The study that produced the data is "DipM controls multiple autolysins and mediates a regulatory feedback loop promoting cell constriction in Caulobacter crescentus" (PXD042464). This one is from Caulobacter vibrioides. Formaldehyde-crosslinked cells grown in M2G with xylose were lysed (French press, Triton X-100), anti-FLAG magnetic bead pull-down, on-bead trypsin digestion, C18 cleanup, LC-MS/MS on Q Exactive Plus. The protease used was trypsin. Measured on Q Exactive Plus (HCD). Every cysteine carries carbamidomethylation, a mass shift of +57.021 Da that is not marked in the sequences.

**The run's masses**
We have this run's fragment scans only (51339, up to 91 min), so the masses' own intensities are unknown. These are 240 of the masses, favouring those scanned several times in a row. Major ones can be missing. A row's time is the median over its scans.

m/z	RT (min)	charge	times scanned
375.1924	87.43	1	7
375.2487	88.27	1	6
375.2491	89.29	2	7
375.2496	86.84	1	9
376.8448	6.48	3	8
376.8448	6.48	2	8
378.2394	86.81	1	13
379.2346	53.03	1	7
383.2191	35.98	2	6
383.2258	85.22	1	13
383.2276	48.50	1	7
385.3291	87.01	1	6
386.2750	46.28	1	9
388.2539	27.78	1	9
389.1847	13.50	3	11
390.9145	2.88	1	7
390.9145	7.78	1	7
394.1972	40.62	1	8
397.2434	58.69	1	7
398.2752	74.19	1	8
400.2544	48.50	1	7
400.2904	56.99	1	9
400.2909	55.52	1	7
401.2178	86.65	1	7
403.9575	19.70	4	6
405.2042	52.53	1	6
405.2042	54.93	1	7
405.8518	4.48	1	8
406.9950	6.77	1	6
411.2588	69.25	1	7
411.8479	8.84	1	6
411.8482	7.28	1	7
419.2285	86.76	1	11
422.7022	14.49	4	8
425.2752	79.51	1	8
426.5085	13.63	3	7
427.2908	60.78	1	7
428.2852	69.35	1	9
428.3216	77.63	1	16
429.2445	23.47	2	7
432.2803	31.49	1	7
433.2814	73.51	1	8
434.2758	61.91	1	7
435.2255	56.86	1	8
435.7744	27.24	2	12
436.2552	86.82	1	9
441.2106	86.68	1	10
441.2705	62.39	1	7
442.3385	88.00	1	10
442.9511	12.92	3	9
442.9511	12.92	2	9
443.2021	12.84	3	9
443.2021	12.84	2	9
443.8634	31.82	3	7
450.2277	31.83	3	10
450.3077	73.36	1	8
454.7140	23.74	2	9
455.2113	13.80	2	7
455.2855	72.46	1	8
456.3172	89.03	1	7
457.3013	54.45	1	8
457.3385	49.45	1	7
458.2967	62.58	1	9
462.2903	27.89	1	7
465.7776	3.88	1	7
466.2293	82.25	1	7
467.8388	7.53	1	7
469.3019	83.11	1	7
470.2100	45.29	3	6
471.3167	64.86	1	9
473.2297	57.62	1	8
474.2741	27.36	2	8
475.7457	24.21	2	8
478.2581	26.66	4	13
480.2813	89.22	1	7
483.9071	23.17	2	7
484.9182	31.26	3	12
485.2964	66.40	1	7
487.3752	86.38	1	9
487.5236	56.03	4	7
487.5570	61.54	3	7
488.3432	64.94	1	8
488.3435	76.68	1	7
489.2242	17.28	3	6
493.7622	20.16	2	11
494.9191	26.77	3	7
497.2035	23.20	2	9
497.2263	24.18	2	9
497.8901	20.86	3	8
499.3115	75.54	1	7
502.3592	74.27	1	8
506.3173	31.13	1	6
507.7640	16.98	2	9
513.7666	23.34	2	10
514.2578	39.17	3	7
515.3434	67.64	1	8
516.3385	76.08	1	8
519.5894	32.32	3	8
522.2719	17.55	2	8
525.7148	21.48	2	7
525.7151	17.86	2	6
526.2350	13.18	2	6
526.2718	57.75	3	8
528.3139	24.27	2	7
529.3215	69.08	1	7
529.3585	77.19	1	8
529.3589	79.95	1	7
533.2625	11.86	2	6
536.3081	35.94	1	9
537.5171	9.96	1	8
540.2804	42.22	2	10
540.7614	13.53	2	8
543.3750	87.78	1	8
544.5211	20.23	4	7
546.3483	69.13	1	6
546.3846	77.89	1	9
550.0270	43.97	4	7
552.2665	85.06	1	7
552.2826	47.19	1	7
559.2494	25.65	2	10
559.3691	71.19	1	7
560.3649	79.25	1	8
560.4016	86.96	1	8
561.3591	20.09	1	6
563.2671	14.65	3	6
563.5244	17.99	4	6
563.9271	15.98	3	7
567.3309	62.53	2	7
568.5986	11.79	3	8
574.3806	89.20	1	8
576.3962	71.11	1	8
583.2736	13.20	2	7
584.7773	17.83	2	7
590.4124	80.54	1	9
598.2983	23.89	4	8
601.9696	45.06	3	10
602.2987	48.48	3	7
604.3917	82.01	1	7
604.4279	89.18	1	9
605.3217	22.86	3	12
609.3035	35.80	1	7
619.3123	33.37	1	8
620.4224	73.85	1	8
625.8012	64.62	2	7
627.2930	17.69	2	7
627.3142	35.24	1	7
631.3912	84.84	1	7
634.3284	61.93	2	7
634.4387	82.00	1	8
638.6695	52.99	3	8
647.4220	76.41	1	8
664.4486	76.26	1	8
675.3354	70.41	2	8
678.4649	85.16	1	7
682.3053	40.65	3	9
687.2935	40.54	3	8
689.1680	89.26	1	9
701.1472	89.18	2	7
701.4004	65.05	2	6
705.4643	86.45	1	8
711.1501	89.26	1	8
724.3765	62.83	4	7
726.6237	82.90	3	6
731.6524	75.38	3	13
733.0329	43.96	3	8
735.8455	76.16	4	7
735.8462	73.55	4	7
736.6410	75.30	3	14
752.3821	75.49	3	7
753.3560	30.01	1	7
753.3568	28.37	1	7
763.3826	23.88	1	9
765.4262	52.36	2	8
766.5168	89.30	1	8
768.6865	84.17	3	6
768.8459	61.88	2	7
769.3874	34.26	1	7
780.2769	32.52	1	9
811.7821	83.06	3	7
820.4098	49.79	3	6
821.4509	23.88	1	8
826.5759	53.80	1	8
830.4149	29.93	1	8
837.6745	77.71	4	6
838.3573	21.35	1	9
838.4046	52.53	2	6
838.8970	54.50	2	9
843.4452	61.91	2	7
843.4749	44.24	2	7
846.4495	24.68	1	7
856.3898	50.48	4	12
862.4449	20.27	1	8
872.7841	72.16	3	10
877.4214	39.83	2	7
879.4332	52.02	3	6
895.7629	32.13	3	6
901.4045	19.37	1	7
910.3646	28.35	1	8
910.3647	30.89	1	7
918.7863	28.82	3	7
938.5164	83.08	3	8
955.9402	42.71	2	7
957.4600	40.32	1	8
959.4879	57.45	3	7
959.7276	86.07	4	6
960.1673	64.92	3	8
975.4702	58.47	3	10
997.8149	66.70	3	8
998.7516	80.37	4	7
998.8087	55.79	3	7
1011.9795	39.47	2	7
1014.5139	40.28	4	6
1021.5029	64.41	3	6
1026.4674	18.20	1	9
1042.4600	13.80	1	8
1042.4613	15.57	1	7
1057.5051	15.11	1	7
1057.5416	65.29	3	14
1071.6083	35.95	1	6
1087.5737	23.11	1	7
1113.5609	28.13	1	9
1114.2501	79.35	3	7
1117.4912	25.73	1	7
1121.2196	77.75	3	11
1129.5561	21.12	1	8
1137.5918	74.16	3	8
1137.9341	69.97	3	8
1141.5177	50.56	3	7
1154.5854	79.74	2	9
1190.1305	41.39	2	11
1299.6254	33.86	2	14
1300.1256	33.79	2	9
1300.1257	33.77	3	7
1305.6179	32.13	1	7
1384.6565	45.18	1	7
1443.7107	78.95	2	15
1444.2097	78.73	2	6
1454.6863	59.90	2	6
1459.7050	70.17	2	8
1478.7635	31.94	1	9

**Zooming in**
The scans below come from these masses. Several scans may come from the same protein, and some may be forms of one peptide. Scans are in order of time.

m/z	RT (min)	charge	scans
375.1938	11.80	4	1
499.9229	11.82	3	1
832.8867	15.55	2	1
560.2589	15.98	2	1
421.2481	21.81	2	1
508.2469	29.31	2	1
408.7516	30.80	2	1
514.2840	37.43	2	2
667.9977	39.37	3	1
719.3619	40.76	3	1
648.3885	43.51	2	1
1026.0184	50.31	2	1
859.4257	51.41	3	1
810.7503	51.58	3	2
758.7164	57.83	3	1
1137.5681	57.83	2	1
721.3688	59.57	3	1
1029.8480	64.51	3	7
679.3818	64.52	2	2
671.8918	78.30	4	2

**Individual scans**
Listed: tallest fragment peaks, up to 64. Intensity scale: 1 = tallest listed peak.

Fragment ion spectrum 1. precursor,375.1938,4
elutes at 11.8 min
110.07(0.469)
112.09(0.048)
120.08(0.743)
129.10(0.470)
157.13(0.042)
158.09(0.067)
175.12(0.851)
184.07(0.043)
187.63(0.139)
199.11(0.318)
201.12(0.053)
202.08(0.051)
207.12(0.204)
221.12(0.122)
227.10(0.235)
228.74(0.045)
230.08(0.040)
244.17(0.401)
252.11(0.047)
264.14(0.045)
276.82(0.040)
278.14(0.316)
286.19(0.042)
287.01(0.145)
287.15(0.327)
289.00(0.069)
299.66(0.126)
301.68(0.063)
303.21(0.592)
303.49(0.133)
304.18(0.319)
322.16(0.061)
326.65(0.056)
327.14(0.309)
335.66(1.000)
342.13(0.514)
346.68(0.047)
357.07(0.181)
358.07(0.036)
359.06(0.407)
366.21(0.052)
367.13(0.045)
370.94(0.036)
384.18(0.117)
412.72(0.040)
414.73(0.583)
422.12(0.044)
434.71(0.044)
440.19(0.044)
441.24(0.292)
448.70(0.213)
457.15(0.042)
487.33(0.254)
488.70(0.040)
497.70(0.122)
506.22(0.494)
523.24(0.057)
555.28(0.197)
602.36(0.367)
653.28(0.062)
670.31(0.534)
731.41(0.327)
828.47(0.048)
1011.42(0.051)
Ion assignments: 110.07 (immonium H); 112.09 (immonium R-NH3); 120.08 (immonium F); 158.09 (y1-NH3); 175.12 (y1); 187.63 (y3 2+); 199.11 (PE-CO internal); 202.08 (ND-CO internal); 221.12 (b3 2+); 227.10 (PE internal); 230.08 (ND internal); 244.17 (y4 2+); 252.11 (HN internal); 276.82 (y7 3+); 278.14 (b4 2+); 286.19 (y2-NH3); 287.15 (b2-NH3); 301.68 (y5 2+); 303.21 (y2); 304.18 (b2); 326.65 (b5-H2O 2+); 327.14 (b5-NH3 2+); 335.66 (b5 2+); 342.13 (DPE internal); 366.21 (y6 2+); 367.13 (HND internal); 370.94 (p-NH3 4+); 384.18 (b6 2+); 414.73 (y7 2+); 440.19 (b7-NH3 2+); 441.24 (b3); 448.70 (b7 2+); 457.15 (DPED internal); 487.33 (y4); 497.70 (b8-NH3 2+); 506.22 (b8 2+); 523.24 (RHND internal); 555.28 (b4); 602.36 (y5); 653.28 (b5-NH3); 670.31 (b5); 731.41 (y6); 1011.42 (b8)
Proposed sequence: FRHNDPEDLAKR (confidence 99%)
Source protein: Serine palmitoyltransferase (spt, A0A0H3C7E9)

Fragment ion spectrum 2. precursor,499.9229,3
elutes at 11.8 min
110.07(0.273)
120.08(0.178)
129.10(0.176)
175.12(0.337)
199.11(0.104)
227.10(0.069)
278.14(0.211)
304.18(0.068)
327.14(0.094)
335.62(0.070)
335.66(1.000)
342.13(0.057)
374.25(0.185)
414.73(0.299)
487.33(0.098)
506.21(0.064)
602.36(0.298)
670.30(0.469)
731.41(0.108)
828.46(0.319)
The same neutral mass as scan 1, in a different charge state and at about the same time. The peaks in common include scan 1's b5, b5 2+, b8 2+, y1, y4, y5, y6 and y7 2+.
Ion assignments: 110.07 (immonium H); 120.08 (immonium F); 175.12 (y1); 199.11 (PE-CO internal); 227.10 (PE internal); 278.14 (b4 2+); 304.18 (b2); 327.14 (b5-NH3 2+); 335.66 (b5 2+); 342.13 (DPE internal); 374.25 (y3); 414.73 (y7 2+); 487.33 (y4); 506.21 (b8 2+); 602.36 (y5); 670.30 (b5); 731.41 (y6); 828.46 (y7)
Proposed sequence: FRHNDPEDLAKR (confidence 99%)
Source protein: Serine palmitoyltransferase (spt, A0A0H3C7E9)

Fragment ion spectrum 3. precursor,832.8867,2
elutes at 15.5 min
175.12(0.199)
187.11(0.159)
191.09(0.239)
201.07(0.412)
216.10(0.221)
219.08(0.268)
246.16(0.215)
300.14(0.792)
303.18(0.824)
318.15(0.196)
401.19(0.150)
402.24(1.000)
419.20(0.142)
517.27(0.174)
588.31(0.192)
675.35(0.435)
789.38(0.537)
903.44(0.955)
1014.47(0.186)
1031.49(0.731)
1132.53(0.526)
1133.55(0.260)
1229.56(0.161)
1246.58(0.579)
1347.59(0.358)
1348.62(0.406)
Ion assignments: 175.12 (y1); 187.11 (SV internal); 191.09 (a2); 201.07 (b2-H2O); 216.10 (TN internal); 219.08 (b2); 246.16 (y2); 300.14 (b3-H2O); 303.18 (y3); 318.15 (b3); 401.19 (b4-H2O); 402.24 (y4); 419.20 (b4); 517.27 (y5); 588.31 (y6); 675.35 (y7); 789.38 (y8); 903.44 (y9); 1014.47 (y10-NH3); 1031.49 (y10); 1132.53 (y11); 1229.56 (y12-NH3); 1246.58 (y12)
Proposed sequence: MSVTNTQNNSADVGAR (confidence 99%)
Source protein: Holdfast attachment protein hfaD (hfaD, A0A0H3CAJ3)

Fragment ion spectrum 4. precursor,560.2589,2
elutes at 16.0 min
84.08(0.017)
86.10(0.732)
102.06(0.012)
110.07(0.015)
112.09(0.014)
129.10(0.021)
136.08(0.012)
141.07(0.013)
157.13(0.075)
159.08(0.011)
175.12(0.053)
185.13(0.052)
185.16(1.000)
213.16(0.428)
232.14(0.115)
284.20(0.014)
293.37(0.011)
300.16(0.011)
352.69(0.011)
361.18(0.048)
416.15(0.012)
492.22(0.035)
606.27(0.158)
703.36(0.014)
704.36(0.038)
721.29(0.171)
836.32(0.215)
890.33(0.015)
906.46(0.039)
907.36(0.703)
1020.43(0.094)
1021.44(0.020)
Ion assignments: 86.10 (immonium L/I); 102.06 (immonium E); 112.09 (immonium R-NH3); 157.13 (LA-CO internal); 175.12 (y1); 185.13 (LA internal); 185.16 (a2); 213.16 (b2); 232.14 (y2); 284.20 (b3); 300.16 (LAD internal); 361.18 (y3); 492.22 (y4); 606.27 (y5); 721.29 (y6); 836.32 (y7); 890.33 (y8-NH3); 907.36 (y8)
Proposed sequence: VLADDNMEGR (confidence 99%)
Source protein: M28-family zinc peptidase (CCNA_02662, A0A0H3CB63)

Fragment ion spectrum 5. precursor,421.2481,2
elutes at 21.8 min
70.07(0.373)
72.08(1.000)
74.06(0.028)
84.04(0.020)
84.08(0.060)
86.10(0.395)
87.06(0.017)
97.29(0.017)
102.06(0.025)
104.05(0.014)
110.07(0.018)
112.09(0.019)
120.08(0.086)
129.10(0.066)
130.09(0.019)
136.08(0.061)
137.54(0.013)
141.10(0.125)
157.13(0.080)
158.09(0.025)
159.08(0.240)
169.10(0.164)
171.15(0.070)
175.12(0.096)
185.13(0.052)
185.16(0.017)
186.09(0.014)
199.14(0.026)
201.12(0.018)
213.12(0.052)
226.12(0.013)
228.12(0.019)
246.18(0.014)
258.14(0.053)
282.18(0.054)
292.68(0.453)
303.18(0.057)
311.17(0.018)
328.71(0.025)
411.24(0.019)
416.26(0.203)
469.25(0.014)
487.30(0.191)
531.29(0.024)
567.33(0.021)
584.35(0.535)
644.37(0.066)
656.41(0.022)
Ion assignments: 70.07 (immonium P); 72.08 (immonium V); 74.06 (a1); 86.10 (immonium L/I); 112.09 (immonium R-NH3); 141.10 (PA-CO internal); 157.13 (AL-CO internal); 158.09 (y1-NH3); 159.08 (b2); 169.10 (PA internal); 175.12 (y1); 185.13 (AL internal); 258.14 (b3); 282.18 (PAL internal); 292.68 (y6 2+); 303.18 (y3); 416.26 (y4); 487.30 (y5); 567.33 (y6-NH3); 584.35 (y6)
Proposed sequence: TGVPALAGR (confidence 99%)
Source protein: M28-family zinc peptidase (CCNA_02662, A0A0H3CB63)

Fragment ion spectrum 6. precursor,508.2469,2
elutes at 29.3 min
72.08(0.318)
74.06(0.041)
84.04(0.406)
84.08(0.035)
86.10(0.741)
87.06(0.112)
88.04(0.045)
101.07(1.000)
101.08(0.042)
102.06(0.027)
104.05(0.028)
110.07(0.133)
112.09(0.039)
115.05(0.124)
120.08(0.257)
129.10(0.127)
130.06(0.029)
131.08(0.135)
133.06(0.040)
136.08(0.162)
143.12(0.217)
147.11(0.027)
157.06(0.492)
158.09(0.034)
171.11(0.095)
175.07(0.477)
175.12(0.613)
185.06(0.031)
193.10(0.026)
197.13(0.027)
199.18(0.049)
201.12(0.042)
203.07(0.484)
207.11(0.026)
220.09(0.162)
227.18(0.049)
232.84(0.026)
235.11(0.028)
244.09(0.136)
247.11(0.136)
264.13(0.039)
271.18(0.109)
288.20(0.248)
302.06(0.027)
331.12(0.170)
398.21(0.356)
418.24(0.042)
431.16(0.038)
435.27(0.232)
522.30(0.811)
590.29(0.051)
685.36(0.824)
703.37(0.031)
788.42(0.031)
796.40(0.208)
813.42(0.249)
Ion assignments: 84.04 (immonium Q-NH3); 86.10 (immonium L/I); 88.04 (immonium D); 101.07 (immonium Q); 112.09 (immonium R-NH3); 120.08 (immonium F); 136.08 (immonium Y); 158.09 (y1-NH3); 175.07 (a2); 175.12 (y1); 185.06 (b2-H2O); 203.07 (b2); 207.11 (SF-CO internal); 235.11 (SF internal); 244.09 (DQ internal); 271.18 (y2-NH3); 288.20 (y2); 331.12 (b3); 398.21 (y6-H2O 2+); 418.24 (y3-NH3); 435.27 (y3); 522.30 (y4); 685.36 (y5); 796.40 (y6-NH3); 813.42 (y6)
Proposed sequence: SDQYSFIR (confidence 99%)
Source protein: M28-family zinc peptidase (CCNA_02662, A0A0H3CB63)

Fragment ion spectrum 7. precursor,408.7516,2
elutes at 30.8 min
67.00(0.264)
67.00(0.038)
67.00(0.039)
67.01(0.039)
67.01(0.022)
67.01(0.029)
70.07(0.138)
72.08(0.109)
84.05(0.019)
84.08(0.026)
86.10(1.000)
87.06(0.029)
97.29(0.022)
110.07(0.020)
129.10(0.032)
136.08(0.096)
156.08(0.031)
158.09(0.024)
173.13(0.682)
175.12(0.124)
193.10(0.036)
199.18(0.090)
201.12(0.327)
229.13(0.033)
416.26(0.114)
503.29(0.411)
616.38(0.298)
Ion assignments: 86.10 (immonium L/I); 158.09 (y1-NH3); 173.13 (a2); 175.12 (y1); 201.12 (b2); 229.13 (y2-NH3); 416.26 (y4); 503.29 (y5); 616.38 (y6)
Proposed sequence: SLISGIAR (confidence 98%)
Source protein: DUF4908 domain-containing protein (CCNA_00546, A0A0H3C730)

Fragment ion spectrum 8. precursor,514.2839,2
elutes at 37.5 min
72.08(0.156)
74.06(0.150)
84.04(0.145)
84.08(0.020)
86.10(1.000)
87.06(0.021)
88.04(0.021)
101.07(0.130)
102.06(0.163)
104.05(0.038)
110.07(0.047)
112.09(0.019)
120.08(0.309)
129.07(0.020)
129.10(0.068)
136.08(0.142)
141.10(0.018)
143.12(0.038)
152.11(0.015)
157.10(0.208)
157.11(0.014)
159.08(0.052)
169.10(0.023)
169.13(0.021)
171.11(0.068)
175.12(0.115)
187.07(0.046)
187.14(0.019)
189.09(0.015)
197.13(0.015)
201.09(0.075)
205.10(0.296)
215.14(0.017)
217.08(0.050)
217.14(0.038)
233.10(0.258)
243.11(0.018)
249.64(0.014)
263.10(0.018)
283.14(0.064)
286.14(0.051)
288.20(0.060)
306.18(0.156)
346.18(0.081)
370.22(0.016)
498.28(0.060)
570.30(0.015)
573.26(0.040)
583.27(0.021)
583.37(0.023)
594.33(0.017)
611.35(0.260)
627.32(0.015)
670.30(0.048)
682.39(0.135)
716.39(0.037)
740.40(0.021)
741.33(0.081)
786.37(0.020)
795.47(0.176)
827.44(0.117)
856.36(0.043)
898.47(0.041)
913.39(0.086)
Ion assignments: 74.06 (a1); 84.04 (immonium E-H2O); 86.10 (immonium L/I); 102.06 (immonium E); 104.05 (immonium M); 112.09 (immonium R-NH3); 141.10 (AP-CO internal); 157.11 (y1-H2O); 169.10 (AP internal); 175.12 (y1); 205.10 (a2); 233.10 (b2); 288.20 (y2); 306.18 (y5 2+); 346.18 (b3); 594.33 (y5-NH3); 611.35 (y5); 682.39 (y6); 795.47 (y7)
Proposed sequence: TMLAPPELR (confidence 99%)
Source protein: glutathione transferase (CCNA_02936, A0A0H3CAC6)
Likely interfering peptide: LGDASYNMR (2+), giving 171.11 (b2); 286.14 (b3); 583.27 (y4); 670.30 (y5); 741.33 (y6); 856.36 (y7); 913.39 (y8)

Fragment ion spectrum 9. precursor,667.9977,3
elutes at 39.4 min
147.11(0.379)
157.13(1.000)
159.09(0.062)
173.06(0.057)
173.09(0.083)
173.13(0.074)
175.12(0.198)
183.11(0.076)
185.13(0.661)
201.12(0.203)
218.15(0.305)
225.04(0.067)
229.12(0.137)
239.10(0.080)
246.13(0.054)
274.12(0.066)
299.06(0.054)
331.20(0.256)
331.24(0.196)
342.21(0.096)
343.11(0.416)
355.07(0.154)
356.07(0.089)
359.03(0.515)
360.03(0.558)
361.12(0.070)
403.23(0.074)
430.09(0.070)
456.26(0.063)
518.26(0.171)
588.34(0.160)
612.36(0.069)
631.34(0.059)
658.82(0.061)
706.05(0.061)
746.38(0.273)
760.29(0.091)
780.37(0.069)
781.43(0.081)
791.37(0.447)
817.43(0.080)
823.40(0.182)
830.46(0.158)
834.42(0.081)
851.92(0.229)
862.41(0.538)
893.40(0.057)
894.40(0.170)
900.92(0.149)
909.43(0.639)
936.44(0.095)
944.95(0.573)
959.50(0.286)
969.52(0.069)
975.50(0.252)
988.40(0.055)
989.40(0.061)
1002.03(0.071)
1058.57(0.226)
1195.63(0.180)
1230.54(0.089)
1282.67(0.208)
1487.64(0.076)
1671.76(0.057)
Ion assignments: 147.11 (y1); 157.13 (a2); 173.06 (N(deam)G internal); 185.13 (b2); 201.12 (y2-NH3); 218.15 (y2); 229.12 (VE internal); 331.24 (y3); 588.34 (y5); 823.40 (y14 2+); 830.46 (y7); 851.92 (y15 2+); 900.92 (y16-NH3 2+); 909.43 (y16 2+); 936.44 (y17-NH3 2+); 944.95 (y17 2+); 959.50 (y8); 1058.57 (y9); 1195.63 (y10); 1282.67 (y11); 1671.76 (b15)
Proposed sequence: IAN(deam)GSFESHVELEQELAK (confidence 99%)
Source protein: Serine palmitoyltransferase (spt, A0A0H3C7E9)

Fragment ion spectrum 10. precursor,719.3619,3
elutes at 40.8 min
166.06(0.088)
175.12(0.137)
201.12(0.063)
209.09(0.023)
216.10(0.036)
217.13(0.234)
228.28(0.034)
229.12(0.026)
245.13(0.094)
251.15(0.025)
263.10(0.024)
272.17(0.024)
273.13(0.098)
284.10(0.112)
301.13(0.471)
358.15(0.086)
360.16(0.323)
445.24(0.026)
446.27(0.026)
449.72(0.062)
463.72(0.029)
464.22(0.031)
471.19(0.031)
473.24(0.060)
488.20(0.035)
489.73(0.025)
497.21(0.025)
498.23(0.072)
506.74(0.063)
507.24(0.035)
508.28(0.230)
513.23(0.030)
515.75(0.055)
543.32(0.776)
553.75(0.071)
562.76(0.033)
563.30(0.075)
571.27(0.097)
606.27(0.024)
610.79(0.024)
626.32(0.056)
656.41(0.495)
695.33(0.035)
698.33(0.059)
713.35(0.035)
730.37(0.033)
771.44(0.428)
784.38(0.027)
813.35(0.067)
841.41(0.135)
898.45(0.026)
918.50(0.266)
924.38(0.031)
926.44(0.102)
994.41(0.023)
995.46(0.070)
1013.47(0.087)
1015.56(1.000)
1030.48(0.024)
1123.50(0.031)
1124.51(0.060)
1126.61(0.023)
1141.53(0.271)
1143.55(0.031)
Ion assignments: 175.12 (y1); 201.12 (LS internal); 216.10 (SQ internal); 217.13 (PF-CO internal); 229.12 (DL internal); 245.13 (PF internal); 263.10 (FD internal); 272.17 (y5 2+); 273.13 (a2); 301.13 (b2); 358.15 (b3); 360.16 (PFD internal); 446.27 (y4); 463.72 (b8 2+); 464.22 (b8 2+ 13C); 473.24 (PFDL internal); 498.23 (b9-H2O 2+); 507.24 (b9 2+); 508.28 (y9 2+); 543.32 (y5); 562.76 (b10-NH3 2+); 563.30 (y10-H2O 2+); 571.27 (b10 2+); 610.79 (b11-H2O 2+); 656.41 (y6); 698.33 (b6); 771.44 (y7); 813.35 (b7); 898.45 (a8); 918.50 (y8); 926.44 (b8); 995.46 (b9-H2O); 1013.47 (b9); 1015.56 (y9); 1124.51 (b10-NH3); 1141.53 (b10)
Proposed sequence: YHGPKDDLSQPFDLPTAVR (confidence 99%)
Source protein: M28-family zinc peptidase (CCNA_02662, A0A0H3CB63)

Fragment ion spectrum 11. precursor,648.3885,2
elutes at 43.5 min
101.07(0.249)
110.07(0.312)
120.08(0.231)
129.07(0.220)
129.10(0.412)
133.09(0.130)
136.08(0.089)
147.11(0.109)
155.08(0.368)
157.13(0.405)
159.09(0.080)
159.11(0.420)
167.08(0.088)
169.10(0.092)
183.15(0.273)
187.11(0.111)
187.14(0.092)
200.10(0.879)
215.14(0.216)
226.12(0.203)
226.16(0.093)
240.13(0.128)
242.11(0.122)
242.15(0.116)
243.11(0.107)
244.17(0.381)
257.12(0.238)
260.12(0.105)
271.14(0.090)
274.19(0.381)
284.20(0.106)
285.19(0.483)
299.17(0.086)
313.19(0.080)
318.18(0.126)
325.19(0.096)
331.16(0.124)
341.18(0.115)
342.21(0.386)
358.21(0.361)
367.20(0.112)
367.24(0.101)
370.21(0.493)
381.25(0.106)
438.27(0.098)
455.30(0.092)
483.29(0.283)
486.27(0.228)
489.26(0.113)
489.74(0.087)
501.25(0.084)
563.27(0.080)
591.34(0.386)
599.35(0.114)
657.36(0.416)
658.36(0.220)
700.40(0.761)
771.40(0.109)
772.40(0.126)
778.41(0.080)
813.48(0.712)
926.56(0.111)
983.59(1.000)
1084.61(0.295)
Ion assignments: 101.07 (a2); 129.07 (b2); 129.10 (y1-H2O); 147.11 (y1); 187.14 (IT-CO internal); 200.10 (b3); 215.14 (IT internal); 226.16 (y2-H2O); 242.15 (IQ internal); 243.11 (QN internal); 244.17 (y2); 284.20 (IGL internal); 285.19 (a4); 299.17 (GAIG internal); 313.19 (b4); 341.18 (y3-NH3); 342.21 (a5); 358.21 (y3); 370.21 (b5); 455.30 (a6); 483.29 (b6); 486.27 (y4); 599.35 (y5); 700.40 (y6); 813.48 (y7); 926.56 (y8); 983.59 (y9)
Proposed sequence: AGAIGLITIQNPK (confidence 99%)
Source protein: M28-family zinc peptidase (CCNA_02662, A0A0H3CB63)

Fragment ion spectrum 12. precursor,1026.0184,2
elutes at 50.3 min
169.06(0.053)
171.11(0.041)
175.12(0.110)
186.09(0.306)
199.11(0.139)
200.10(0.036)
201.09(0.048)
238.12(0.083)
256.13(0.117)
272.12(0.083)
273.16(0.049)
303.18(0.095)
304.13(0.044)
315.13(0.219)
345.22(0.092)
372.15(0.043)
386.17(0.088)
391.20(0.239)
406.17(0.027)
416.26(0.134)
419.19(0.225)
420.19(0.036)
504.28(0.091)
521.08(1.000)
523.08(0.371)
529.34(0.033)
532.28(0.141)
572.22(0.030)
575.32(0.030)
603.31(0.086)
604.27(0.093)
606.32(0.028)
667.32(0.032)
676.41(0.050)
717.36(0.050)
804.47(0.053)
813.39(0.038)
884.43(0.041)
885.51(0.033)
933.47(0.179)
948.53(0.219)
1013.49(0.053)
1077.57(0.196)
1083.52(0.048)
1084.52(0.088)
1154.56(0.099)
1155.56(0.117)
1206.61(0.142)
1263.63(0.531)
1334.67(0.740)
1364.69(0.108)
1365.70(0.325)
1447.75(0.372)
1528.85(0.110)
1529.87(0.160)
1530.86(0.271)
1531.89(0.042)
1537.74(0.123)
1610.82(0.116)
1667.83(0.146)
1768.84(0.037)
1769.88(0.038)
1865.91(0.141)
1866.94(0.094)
Ion assignments: 169.06 (b2-NH3); 171.11 (GL internal); 175.12 (y1); 186.09 (b2); 199.11 (PT internal); 238.12 (PTG-H2O internal); 256.13 (PTG internal); 345.22 (y3); 416.26 (y4); 419.19 (PTGY internal); 529.34 (y5); 532.28 (PTGYI internal); 603.31 (PTGYIA internal); 604.27 (b6); 676.41 (y6); 717.36 (b7); 804.47 (y8); 933.47 (y19 2+); 948.53 (y10); 1077.57 (y11); 1206.61 (y12); 1263.63 (y13); 1334.67 (y14); 1447.75 (y15); 1610.82 (y16); 1667.83 (y17)
Proposed sequence: GQPTGYIAGEEGSGAFIAGLR (confidence 99%)
Source protein: Cell envelope integrity protein EipA (eipA, A0A0H3C6G3)

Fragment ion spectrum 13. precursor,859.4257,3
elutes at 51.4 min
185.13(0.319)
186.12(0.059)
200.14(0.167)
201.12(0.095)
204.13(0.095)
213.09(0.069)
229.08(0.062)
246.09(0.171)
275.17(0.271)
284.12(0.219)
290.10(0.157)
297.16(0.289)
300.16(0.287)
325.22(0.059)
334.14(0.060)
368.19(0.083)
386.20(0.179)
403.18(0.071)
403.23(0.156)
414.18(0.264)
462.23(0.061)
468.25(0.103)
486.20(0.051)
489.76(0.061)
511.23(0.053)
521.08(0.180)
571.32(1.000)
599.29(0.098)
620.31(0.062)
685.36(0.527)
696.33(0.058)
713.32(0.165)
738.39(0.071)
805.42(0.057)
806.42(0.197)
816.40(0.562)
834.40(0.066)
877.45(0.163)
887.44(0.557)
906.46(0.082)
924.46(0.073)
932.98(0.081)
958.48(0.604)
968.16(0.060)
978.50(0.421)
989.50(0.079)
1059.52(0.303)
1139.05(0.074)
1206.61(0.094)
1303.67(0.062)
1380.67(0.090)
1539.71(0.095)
Ion assignments: 185.13 (b2); 186.12 (y2-H2O); 204.13 (y2); 213.09 (DP internal); 246.09 (MN internal); 275.17 (y3); 284.12 (ADP internal); 297.16 (PAQ internal); 300.16 (b3); 325.22 (PVK internal); 334.14 (GEF internal); 368.19 (PAQA internal); 386.20 (y4-NH3); 403.23 (y4); 414.18 (PAMN internal); 462.23 (KGEF internal); 468.25 (b5); 511.23 (PAMNP internal); 571.32 (y6); 599.29 (b6); 685.36 (y7); 713.32 (b7); 816.40 (y8); 834.40 (y16 2+); 887.44 (y9); 958.48 (y10); 989.50 (y19 2+); 1059.52 (y11); 1139.05 (y22 2+); 1206.61 (y12); 1539.71 (y15)
Proposed sequence: LADPAMNPVKGEFFTAAMNPAQAGK (confidence 99%)
Source protein: M28-family zinc peptidase (CCNA_02662, A0A0H3CB63)

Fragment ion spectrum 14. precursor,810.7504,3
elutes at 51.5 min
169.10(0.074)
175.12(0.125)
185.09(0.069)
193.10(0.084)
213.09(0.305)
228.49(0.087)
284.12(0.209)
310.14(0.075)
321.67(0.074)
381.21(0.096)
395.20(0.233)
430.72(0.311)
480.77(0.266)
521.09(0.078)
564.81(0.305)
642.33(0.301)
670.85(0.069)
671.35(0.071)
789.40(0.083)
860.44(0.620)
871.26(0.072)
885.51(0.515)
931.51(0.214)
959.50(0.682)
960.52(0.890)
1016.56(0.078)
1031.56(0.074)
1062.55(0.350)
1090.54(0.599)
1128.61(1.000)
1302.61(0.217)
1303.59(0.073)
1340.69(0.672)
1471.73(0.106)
Ion assignments: 169.10 (PA internal); 175.12 (y1); 185.09 (PD-CO internal); 213.09 (PD internal); 284.12 (DPA internal); 310.14 (PDP internal); 321.67 (b7 2+); 395.20 (b8 2+); 430.72 (b9 2+); 480.77 (y8 2+); 564.81 (y10 2+); 642.33 (b7); 670.85 (y12 2+); 671.35 (y12 2+ 13C); 789.40 (b8); 860.44 (b9); 931.51 (a10); 959.50 (b10); 960.52 (y8); 1031.56 (y9); 1062.55 (a11); 1090.54 (b11); 1128.61 (y10); 1302.61 (b13); 1340.69 (y12); 1471.73 (y13)
Proposed sequence: RAAASQGFAVMPDPAPNQLSFVR (confidence 90%)
Source protein: M28-family zinc peptidase (CCNA_02662, A0A0H3CB63)

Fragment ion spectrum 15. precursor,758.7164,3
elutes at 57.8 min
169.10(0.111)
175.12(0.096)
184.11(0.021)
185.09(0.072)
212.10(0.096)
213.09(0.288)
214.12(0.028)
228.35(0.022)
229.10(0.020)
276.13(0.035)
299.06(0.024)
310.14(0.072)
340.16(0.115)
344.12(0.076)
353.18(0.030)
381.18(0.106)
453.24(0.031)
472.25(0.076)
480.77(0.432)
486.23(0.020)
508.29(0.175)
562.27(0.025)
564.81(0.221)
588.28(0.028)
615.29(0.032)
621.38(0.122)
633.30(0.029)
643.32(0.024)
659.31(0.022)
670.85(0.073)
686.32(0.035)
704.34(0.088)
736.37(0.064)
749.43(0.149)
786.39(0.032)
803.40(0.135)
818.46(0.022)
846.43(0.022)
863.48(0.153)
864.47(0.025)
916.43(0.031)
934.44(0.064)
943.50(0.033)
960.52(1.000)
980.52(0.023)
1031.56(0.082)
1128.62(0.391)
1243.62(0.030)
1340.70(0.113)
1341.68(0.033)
Compared with scan 14, the neutral mass is about 156.10 Da lighter. The peaks in common include scan 14's y1, y8, y8 2+, y9, y10, y10 2+, y12 and y12 2+. Shifted by that mass: scan 14's b7 to 486.23 (b6 here), b8 to 633.30 (b7 here), b9 to 704.34 (b8 here), b10 to 803.40 (b9 here), b11 to 934.44 (b10 here).
Ion assignments: 169.10 (PA internal); 175.12 (y1); 184.11 (PN-CO internal); 185.09 (PD-CO internal); 212.10 (PN internal); 213.09 (PD internal); 214.12 (b3); 229.10 (MP internal); 276.13 (GFA internal); 310.14 (PDP internal); 340.16 (PNQ internal); 344.12 (MPD internal); 381.18 (PDPA internal); 453.24 (PNQL internal); 472.25 (y8-NH3 2+); 480.77 (y8 2+); 486.23 (b6); 508.29 (y4); 564.81 (y10 2+); 615.29 (b7-H2O); 621.38 (y5); 633.30 (b7); 670.85 (y12 2+); 686.32 (b8-H2O); 704.34 (b8); 736.37 (y13 2+); 749.43 (y6); 786.39 (b9-NH3); 803.40 (b9); 846.43 (y7-NH3); 863.48 (y7); 916.43 (b10-H2O); 934.44 (b10); 943.50 (y8-NH3); 960.52 (y8); 1031.56 (y9); 1128.62 (y10); 1340.70 (y12)
Proposed sequence: AAASQGFAVMPDPAPNQLSFVR (confidence 99%)
Source protein: M28-family zinc peptidase (CCNA_02662, A0A0H3CB63)

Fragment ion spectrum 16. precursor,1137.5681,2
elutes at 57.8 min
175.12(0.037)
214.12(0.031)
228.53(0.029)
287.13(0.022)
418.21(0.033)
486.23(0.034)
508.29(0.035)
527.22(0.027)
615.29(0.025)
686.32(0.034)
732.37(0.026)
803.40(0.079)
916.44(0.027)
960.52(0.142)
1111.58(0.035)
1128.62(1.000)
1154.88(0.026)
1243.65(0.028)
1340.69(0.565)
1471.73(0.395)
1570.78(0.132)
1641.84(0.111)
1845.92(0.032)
Same neutral mass as scan 15, in a different charge state and at about the same time. The peaks in common include that scan's b3, b6, b9, y1, y4, y8, y10 and y12.
Ion assignments: 175.12 (y1); 214.12 (b3); 287.13 (ASQ internal); 486.23 (b6); 508.29 (y4); 615.29 (b7-H2O); 686.32 (b8-H2O); 803.40 (b9); 916.44 (b10-H2O); 960.52 (y8); 1111.58 (y10-NH3); 1128.62 (y10); 1243.65 (y11); 1340.69 (y12); 1471.73 (y13); 1570.78 (y14); 1641.84 (y15); 1845.92 (y17)
Proposed sequence: AAASQGFAVMPDPAPNQLSFVR (confidence 99%)
Source protein: M28-family zinc peptidase (CCNA_02662, A0A0H3CB63)

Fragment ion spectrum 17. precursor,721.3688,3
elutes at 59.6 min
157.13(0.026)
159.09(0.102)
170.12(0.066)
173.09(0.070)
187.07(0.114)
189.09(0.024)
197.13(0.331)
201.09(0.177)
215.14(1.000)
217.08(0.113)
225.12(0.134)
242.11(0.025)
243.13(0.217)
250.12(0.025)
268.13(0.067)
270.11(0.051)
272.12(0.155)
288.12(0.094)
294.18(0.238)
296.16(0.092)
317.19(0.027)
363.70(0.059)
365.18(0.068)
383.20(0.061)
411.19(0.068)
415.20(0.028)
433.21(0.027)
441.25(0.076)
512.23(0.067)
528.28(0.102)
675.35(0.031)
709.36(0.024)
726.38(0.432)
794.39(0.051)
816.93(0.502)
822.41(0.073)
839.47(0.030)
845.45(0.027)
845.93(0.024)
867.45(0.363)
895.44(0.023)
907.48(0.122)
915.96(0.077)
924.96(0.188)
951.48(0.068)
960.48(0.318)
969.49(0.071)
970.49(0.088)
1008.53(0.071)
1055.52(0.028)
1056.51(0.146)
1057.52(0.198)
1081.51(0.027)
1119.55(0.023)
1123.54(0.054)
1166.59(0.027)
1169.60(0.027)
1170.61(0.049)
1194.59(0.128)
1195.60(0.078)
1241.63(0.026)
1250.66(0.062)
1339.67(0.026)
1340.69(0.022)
Ion assignments: 159.09 (immonium W); 187.07 (AD internal); 189.09 (TS internal); 215.14 (a2); 217.08 (DT internal); 225.12 (b2-H2O); 243.13 (b2); 270.11 (ADT-H2O internal); 288.12 (ADT internal); 294.18 (y2); 296.16 (b3-H2O); 363.70 (y6 2+); 411.19 (b4-H2O); 433.21 (PTSF internal); 441.25 (y3); 512.23 (b5-H2O); 528.28 (y4); 726.38 (y6); 794.39 (PERPQW internal); 816.93 (y13 2+); 839.47 (y7); 867.45 (y14 2+); 915.96 (y15-H2O 2+); 924.96 (y15 2+); 951.48 (y16-H2O 2+); 960.48 (y16 2+); 1119.55 (b10-H2O); 1250.66 (y10)
Proposed sequence: EIADTPERPQWLPTSFFK (confidence 99%)
Source protein: M28-family zinc peptidase (CCNA_02662, A0A0H3CB63)

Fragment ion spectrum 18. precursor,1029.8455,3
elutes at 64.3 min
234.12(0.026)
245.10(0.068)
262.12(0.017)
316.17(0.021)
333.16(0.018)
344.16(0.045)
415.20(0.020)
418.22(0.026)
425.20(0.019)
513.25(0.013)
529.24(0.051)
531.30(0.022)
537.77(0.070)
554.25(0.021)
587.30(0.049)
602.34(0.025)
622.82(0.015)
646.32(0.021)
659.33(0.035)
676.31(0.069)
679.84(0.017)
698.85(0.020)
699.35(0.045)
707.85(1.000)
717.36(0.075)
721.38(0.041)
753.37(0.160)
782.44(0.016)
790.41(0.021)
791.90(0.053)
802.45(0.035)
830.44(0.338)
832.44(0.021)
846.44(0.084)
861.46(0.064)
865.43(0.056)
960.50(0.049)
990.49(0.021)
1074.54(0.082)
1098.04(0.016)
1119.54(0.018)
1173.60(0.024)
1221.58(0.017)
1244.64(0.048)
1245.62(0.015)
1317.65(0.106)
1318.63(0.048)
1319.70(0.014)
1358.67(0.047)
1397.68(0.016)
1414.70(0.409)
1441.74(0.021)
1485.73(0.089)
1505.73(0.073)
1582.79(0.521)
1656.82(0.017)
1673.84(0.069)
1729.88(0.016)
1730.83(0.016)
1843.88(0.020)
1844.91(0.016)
Ion assignments: no assignments
Proposed sequence: unidentified

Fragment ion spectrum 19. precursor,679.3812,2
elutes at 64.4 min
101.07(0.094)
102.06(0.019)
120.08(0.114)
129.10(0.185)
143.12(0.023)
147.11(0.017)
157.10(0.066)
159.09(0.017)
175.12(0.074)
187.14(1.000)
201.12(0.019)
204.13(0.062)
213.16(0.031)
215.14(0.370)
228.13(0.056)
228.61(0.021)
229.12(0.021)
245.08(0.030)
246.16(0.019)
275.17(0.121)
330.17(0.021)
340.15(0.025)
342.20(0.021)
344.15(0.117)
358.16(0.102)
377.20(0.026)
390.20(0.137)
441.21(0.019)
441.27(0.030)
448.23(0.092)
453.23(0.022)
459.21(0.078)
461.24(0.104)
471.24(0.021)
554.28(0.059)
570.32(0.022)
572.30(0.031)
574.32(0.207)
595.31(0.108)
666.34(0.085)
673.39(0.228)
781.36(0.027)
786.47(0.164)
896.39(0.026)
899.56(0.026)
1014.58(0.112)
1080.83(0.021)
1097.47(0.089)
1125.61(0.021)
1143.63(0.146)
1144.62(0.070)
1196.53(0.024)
Ion assignments: 102.06 (immonium E); 129.10 (y1-H2O); 147.11 (y1); 187.14 (a2); 201.12 (DL-CO internal); 204.13 (y2); 213.16 (LV internal); 215.14 (b2); 229.12 (DL internal); 245.08 (ED internal); 275.17 (y3); 340.15 (LED-H2O internal); 342.20 (DLL internal); 358.16 (LED internal); 390.20 (y4); 441.27 (y9-H2O 2+); 459.21 (b4); 461.24 (y5); 471.24 (LEDL internal); 554.28 (b5-H2O); 572.30 (b5); 574.32 (y6); 673.39 (y7); 786.47 (y8); 899.56 (y9); 1014.58 (y10); 1125.61 (y11-H2O); 1143.63 (y11)
Proposed sequence: TLEDLLVLADAGK (confidence 99%)
Source protein: M28-family zinc peptidase (CCNA_02662, A0A0H3CB63)

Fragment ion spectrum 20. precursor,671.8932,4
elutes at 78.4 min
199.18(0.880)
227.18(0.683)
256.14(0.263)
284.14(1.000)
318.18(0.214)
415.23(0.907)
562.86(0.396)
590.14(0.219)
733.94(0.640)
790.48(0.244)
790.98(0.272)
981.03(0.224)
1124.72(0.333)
Ion assignments: 199.18 (a2); 227.18 (b2); 562.86 (y10 2+); 733.94 (y14 2+); 790.48 (y15 2+); 790.98 (y15 2+ 13C); 981.03 (y18 2+); 1124.72 (y10)
Proposed sequence: LIVVEGIYSMIGDVAPLKEIAAVKR (confidence 60%)
Source protein: Serine palmitoyltransferase (spt, A0A0H3C7E9), if the peptide is right

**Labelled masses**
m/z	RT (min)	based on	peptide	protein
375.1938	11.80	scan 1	FRHNDPEDLAKR	spt
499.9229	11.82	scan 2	FRHNDPEDLAKR	spt
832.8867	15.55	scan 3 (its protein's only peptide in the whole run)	MSVTNTQNNSADVGAR	hfaD (rests on one peptide)
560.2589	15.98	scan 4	VLADDNMEGR	M28-family zinc peptidase (A0A0H3CB63)
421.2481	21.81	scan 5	TGVPALAGR	M28-family zinc peptidase (A0A0H3CB63)
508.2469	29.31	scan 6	SDQYSFIR	M28-family zinc peptidase (A0A0H3CB63)
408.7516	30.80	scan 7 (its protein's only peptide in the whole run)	SLISGIAR	DUF4908 domain-containing protein (A0A0H3C730) (rests on one peptide)
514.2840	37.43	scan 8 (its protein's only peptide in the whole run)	TMLAPPELR	glutathione transferase (A0A0H3CAC6) (rests on one peptide)
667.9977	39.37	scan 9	IAN(deam)GSFESHVELEQELAK	spt
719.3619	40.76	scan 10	YHGPKDDLSQPFDLPTAVR	M28-family zinc peptidase (A0A0H3CB63)
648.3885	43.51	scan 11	AGAIGLITIQNPK	M28-family zinc peptidase (A0A0H3CB63)
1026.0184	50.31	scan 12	GQPTGYIAGEEGSGAFIAGLR	eipA
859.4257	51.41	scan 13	LADPAMNPVKGEFFTAAMNPAQAGK	M28-family zinc peptidase (A0A0H3CB63)
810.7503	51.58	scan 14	RAAASQGFAVMPDPAPNQLSFVR	M28-family zinc peptidase (A0A0H3CB63)
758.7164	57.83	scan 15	AAASQGFAVMPDPAPNQLSFVR	M28-family zinc peptidase (A0A0H3CB63)
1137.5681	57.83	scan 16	AAASQGFAVMPDPAPNQLSFVR	M28-family zinc peptidase (A0A0H3CB63)
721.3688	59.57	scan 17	EIADTPERPQWLPTSFFK	M28-family zinc peptidase (A0A0H3CB63)
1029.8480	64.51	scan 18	unknown	-
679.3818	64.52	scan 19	TLEDLLVLADAGK	M28-family zinc peptidase (A0A0H3CB63)
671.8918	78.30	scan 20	LIVVEGIYSMIGDVAPLKEIAAVKR (uncertain)	spt, if the peptide is right

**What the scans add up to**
- Scans 1, 2 and 9: 2 peptides of Serine palmitoyltransferase (spt, A0A0H3C7E9). These scans cover residues 82-99 and 154-165 of its 404 residues. Scan 20 may belong here too.
- Scans 4, 5, 6, 10, 11, 13, 14, 15, 16, 17 and 19: 10 peptides of M28-family zinc peptidase (CCNA_02662, A0A0H3CB63). These scans cover residues 41-50, 189-201, 221-245, 253-265, 422-461, 482-500 and 511-528 of its 534 residues.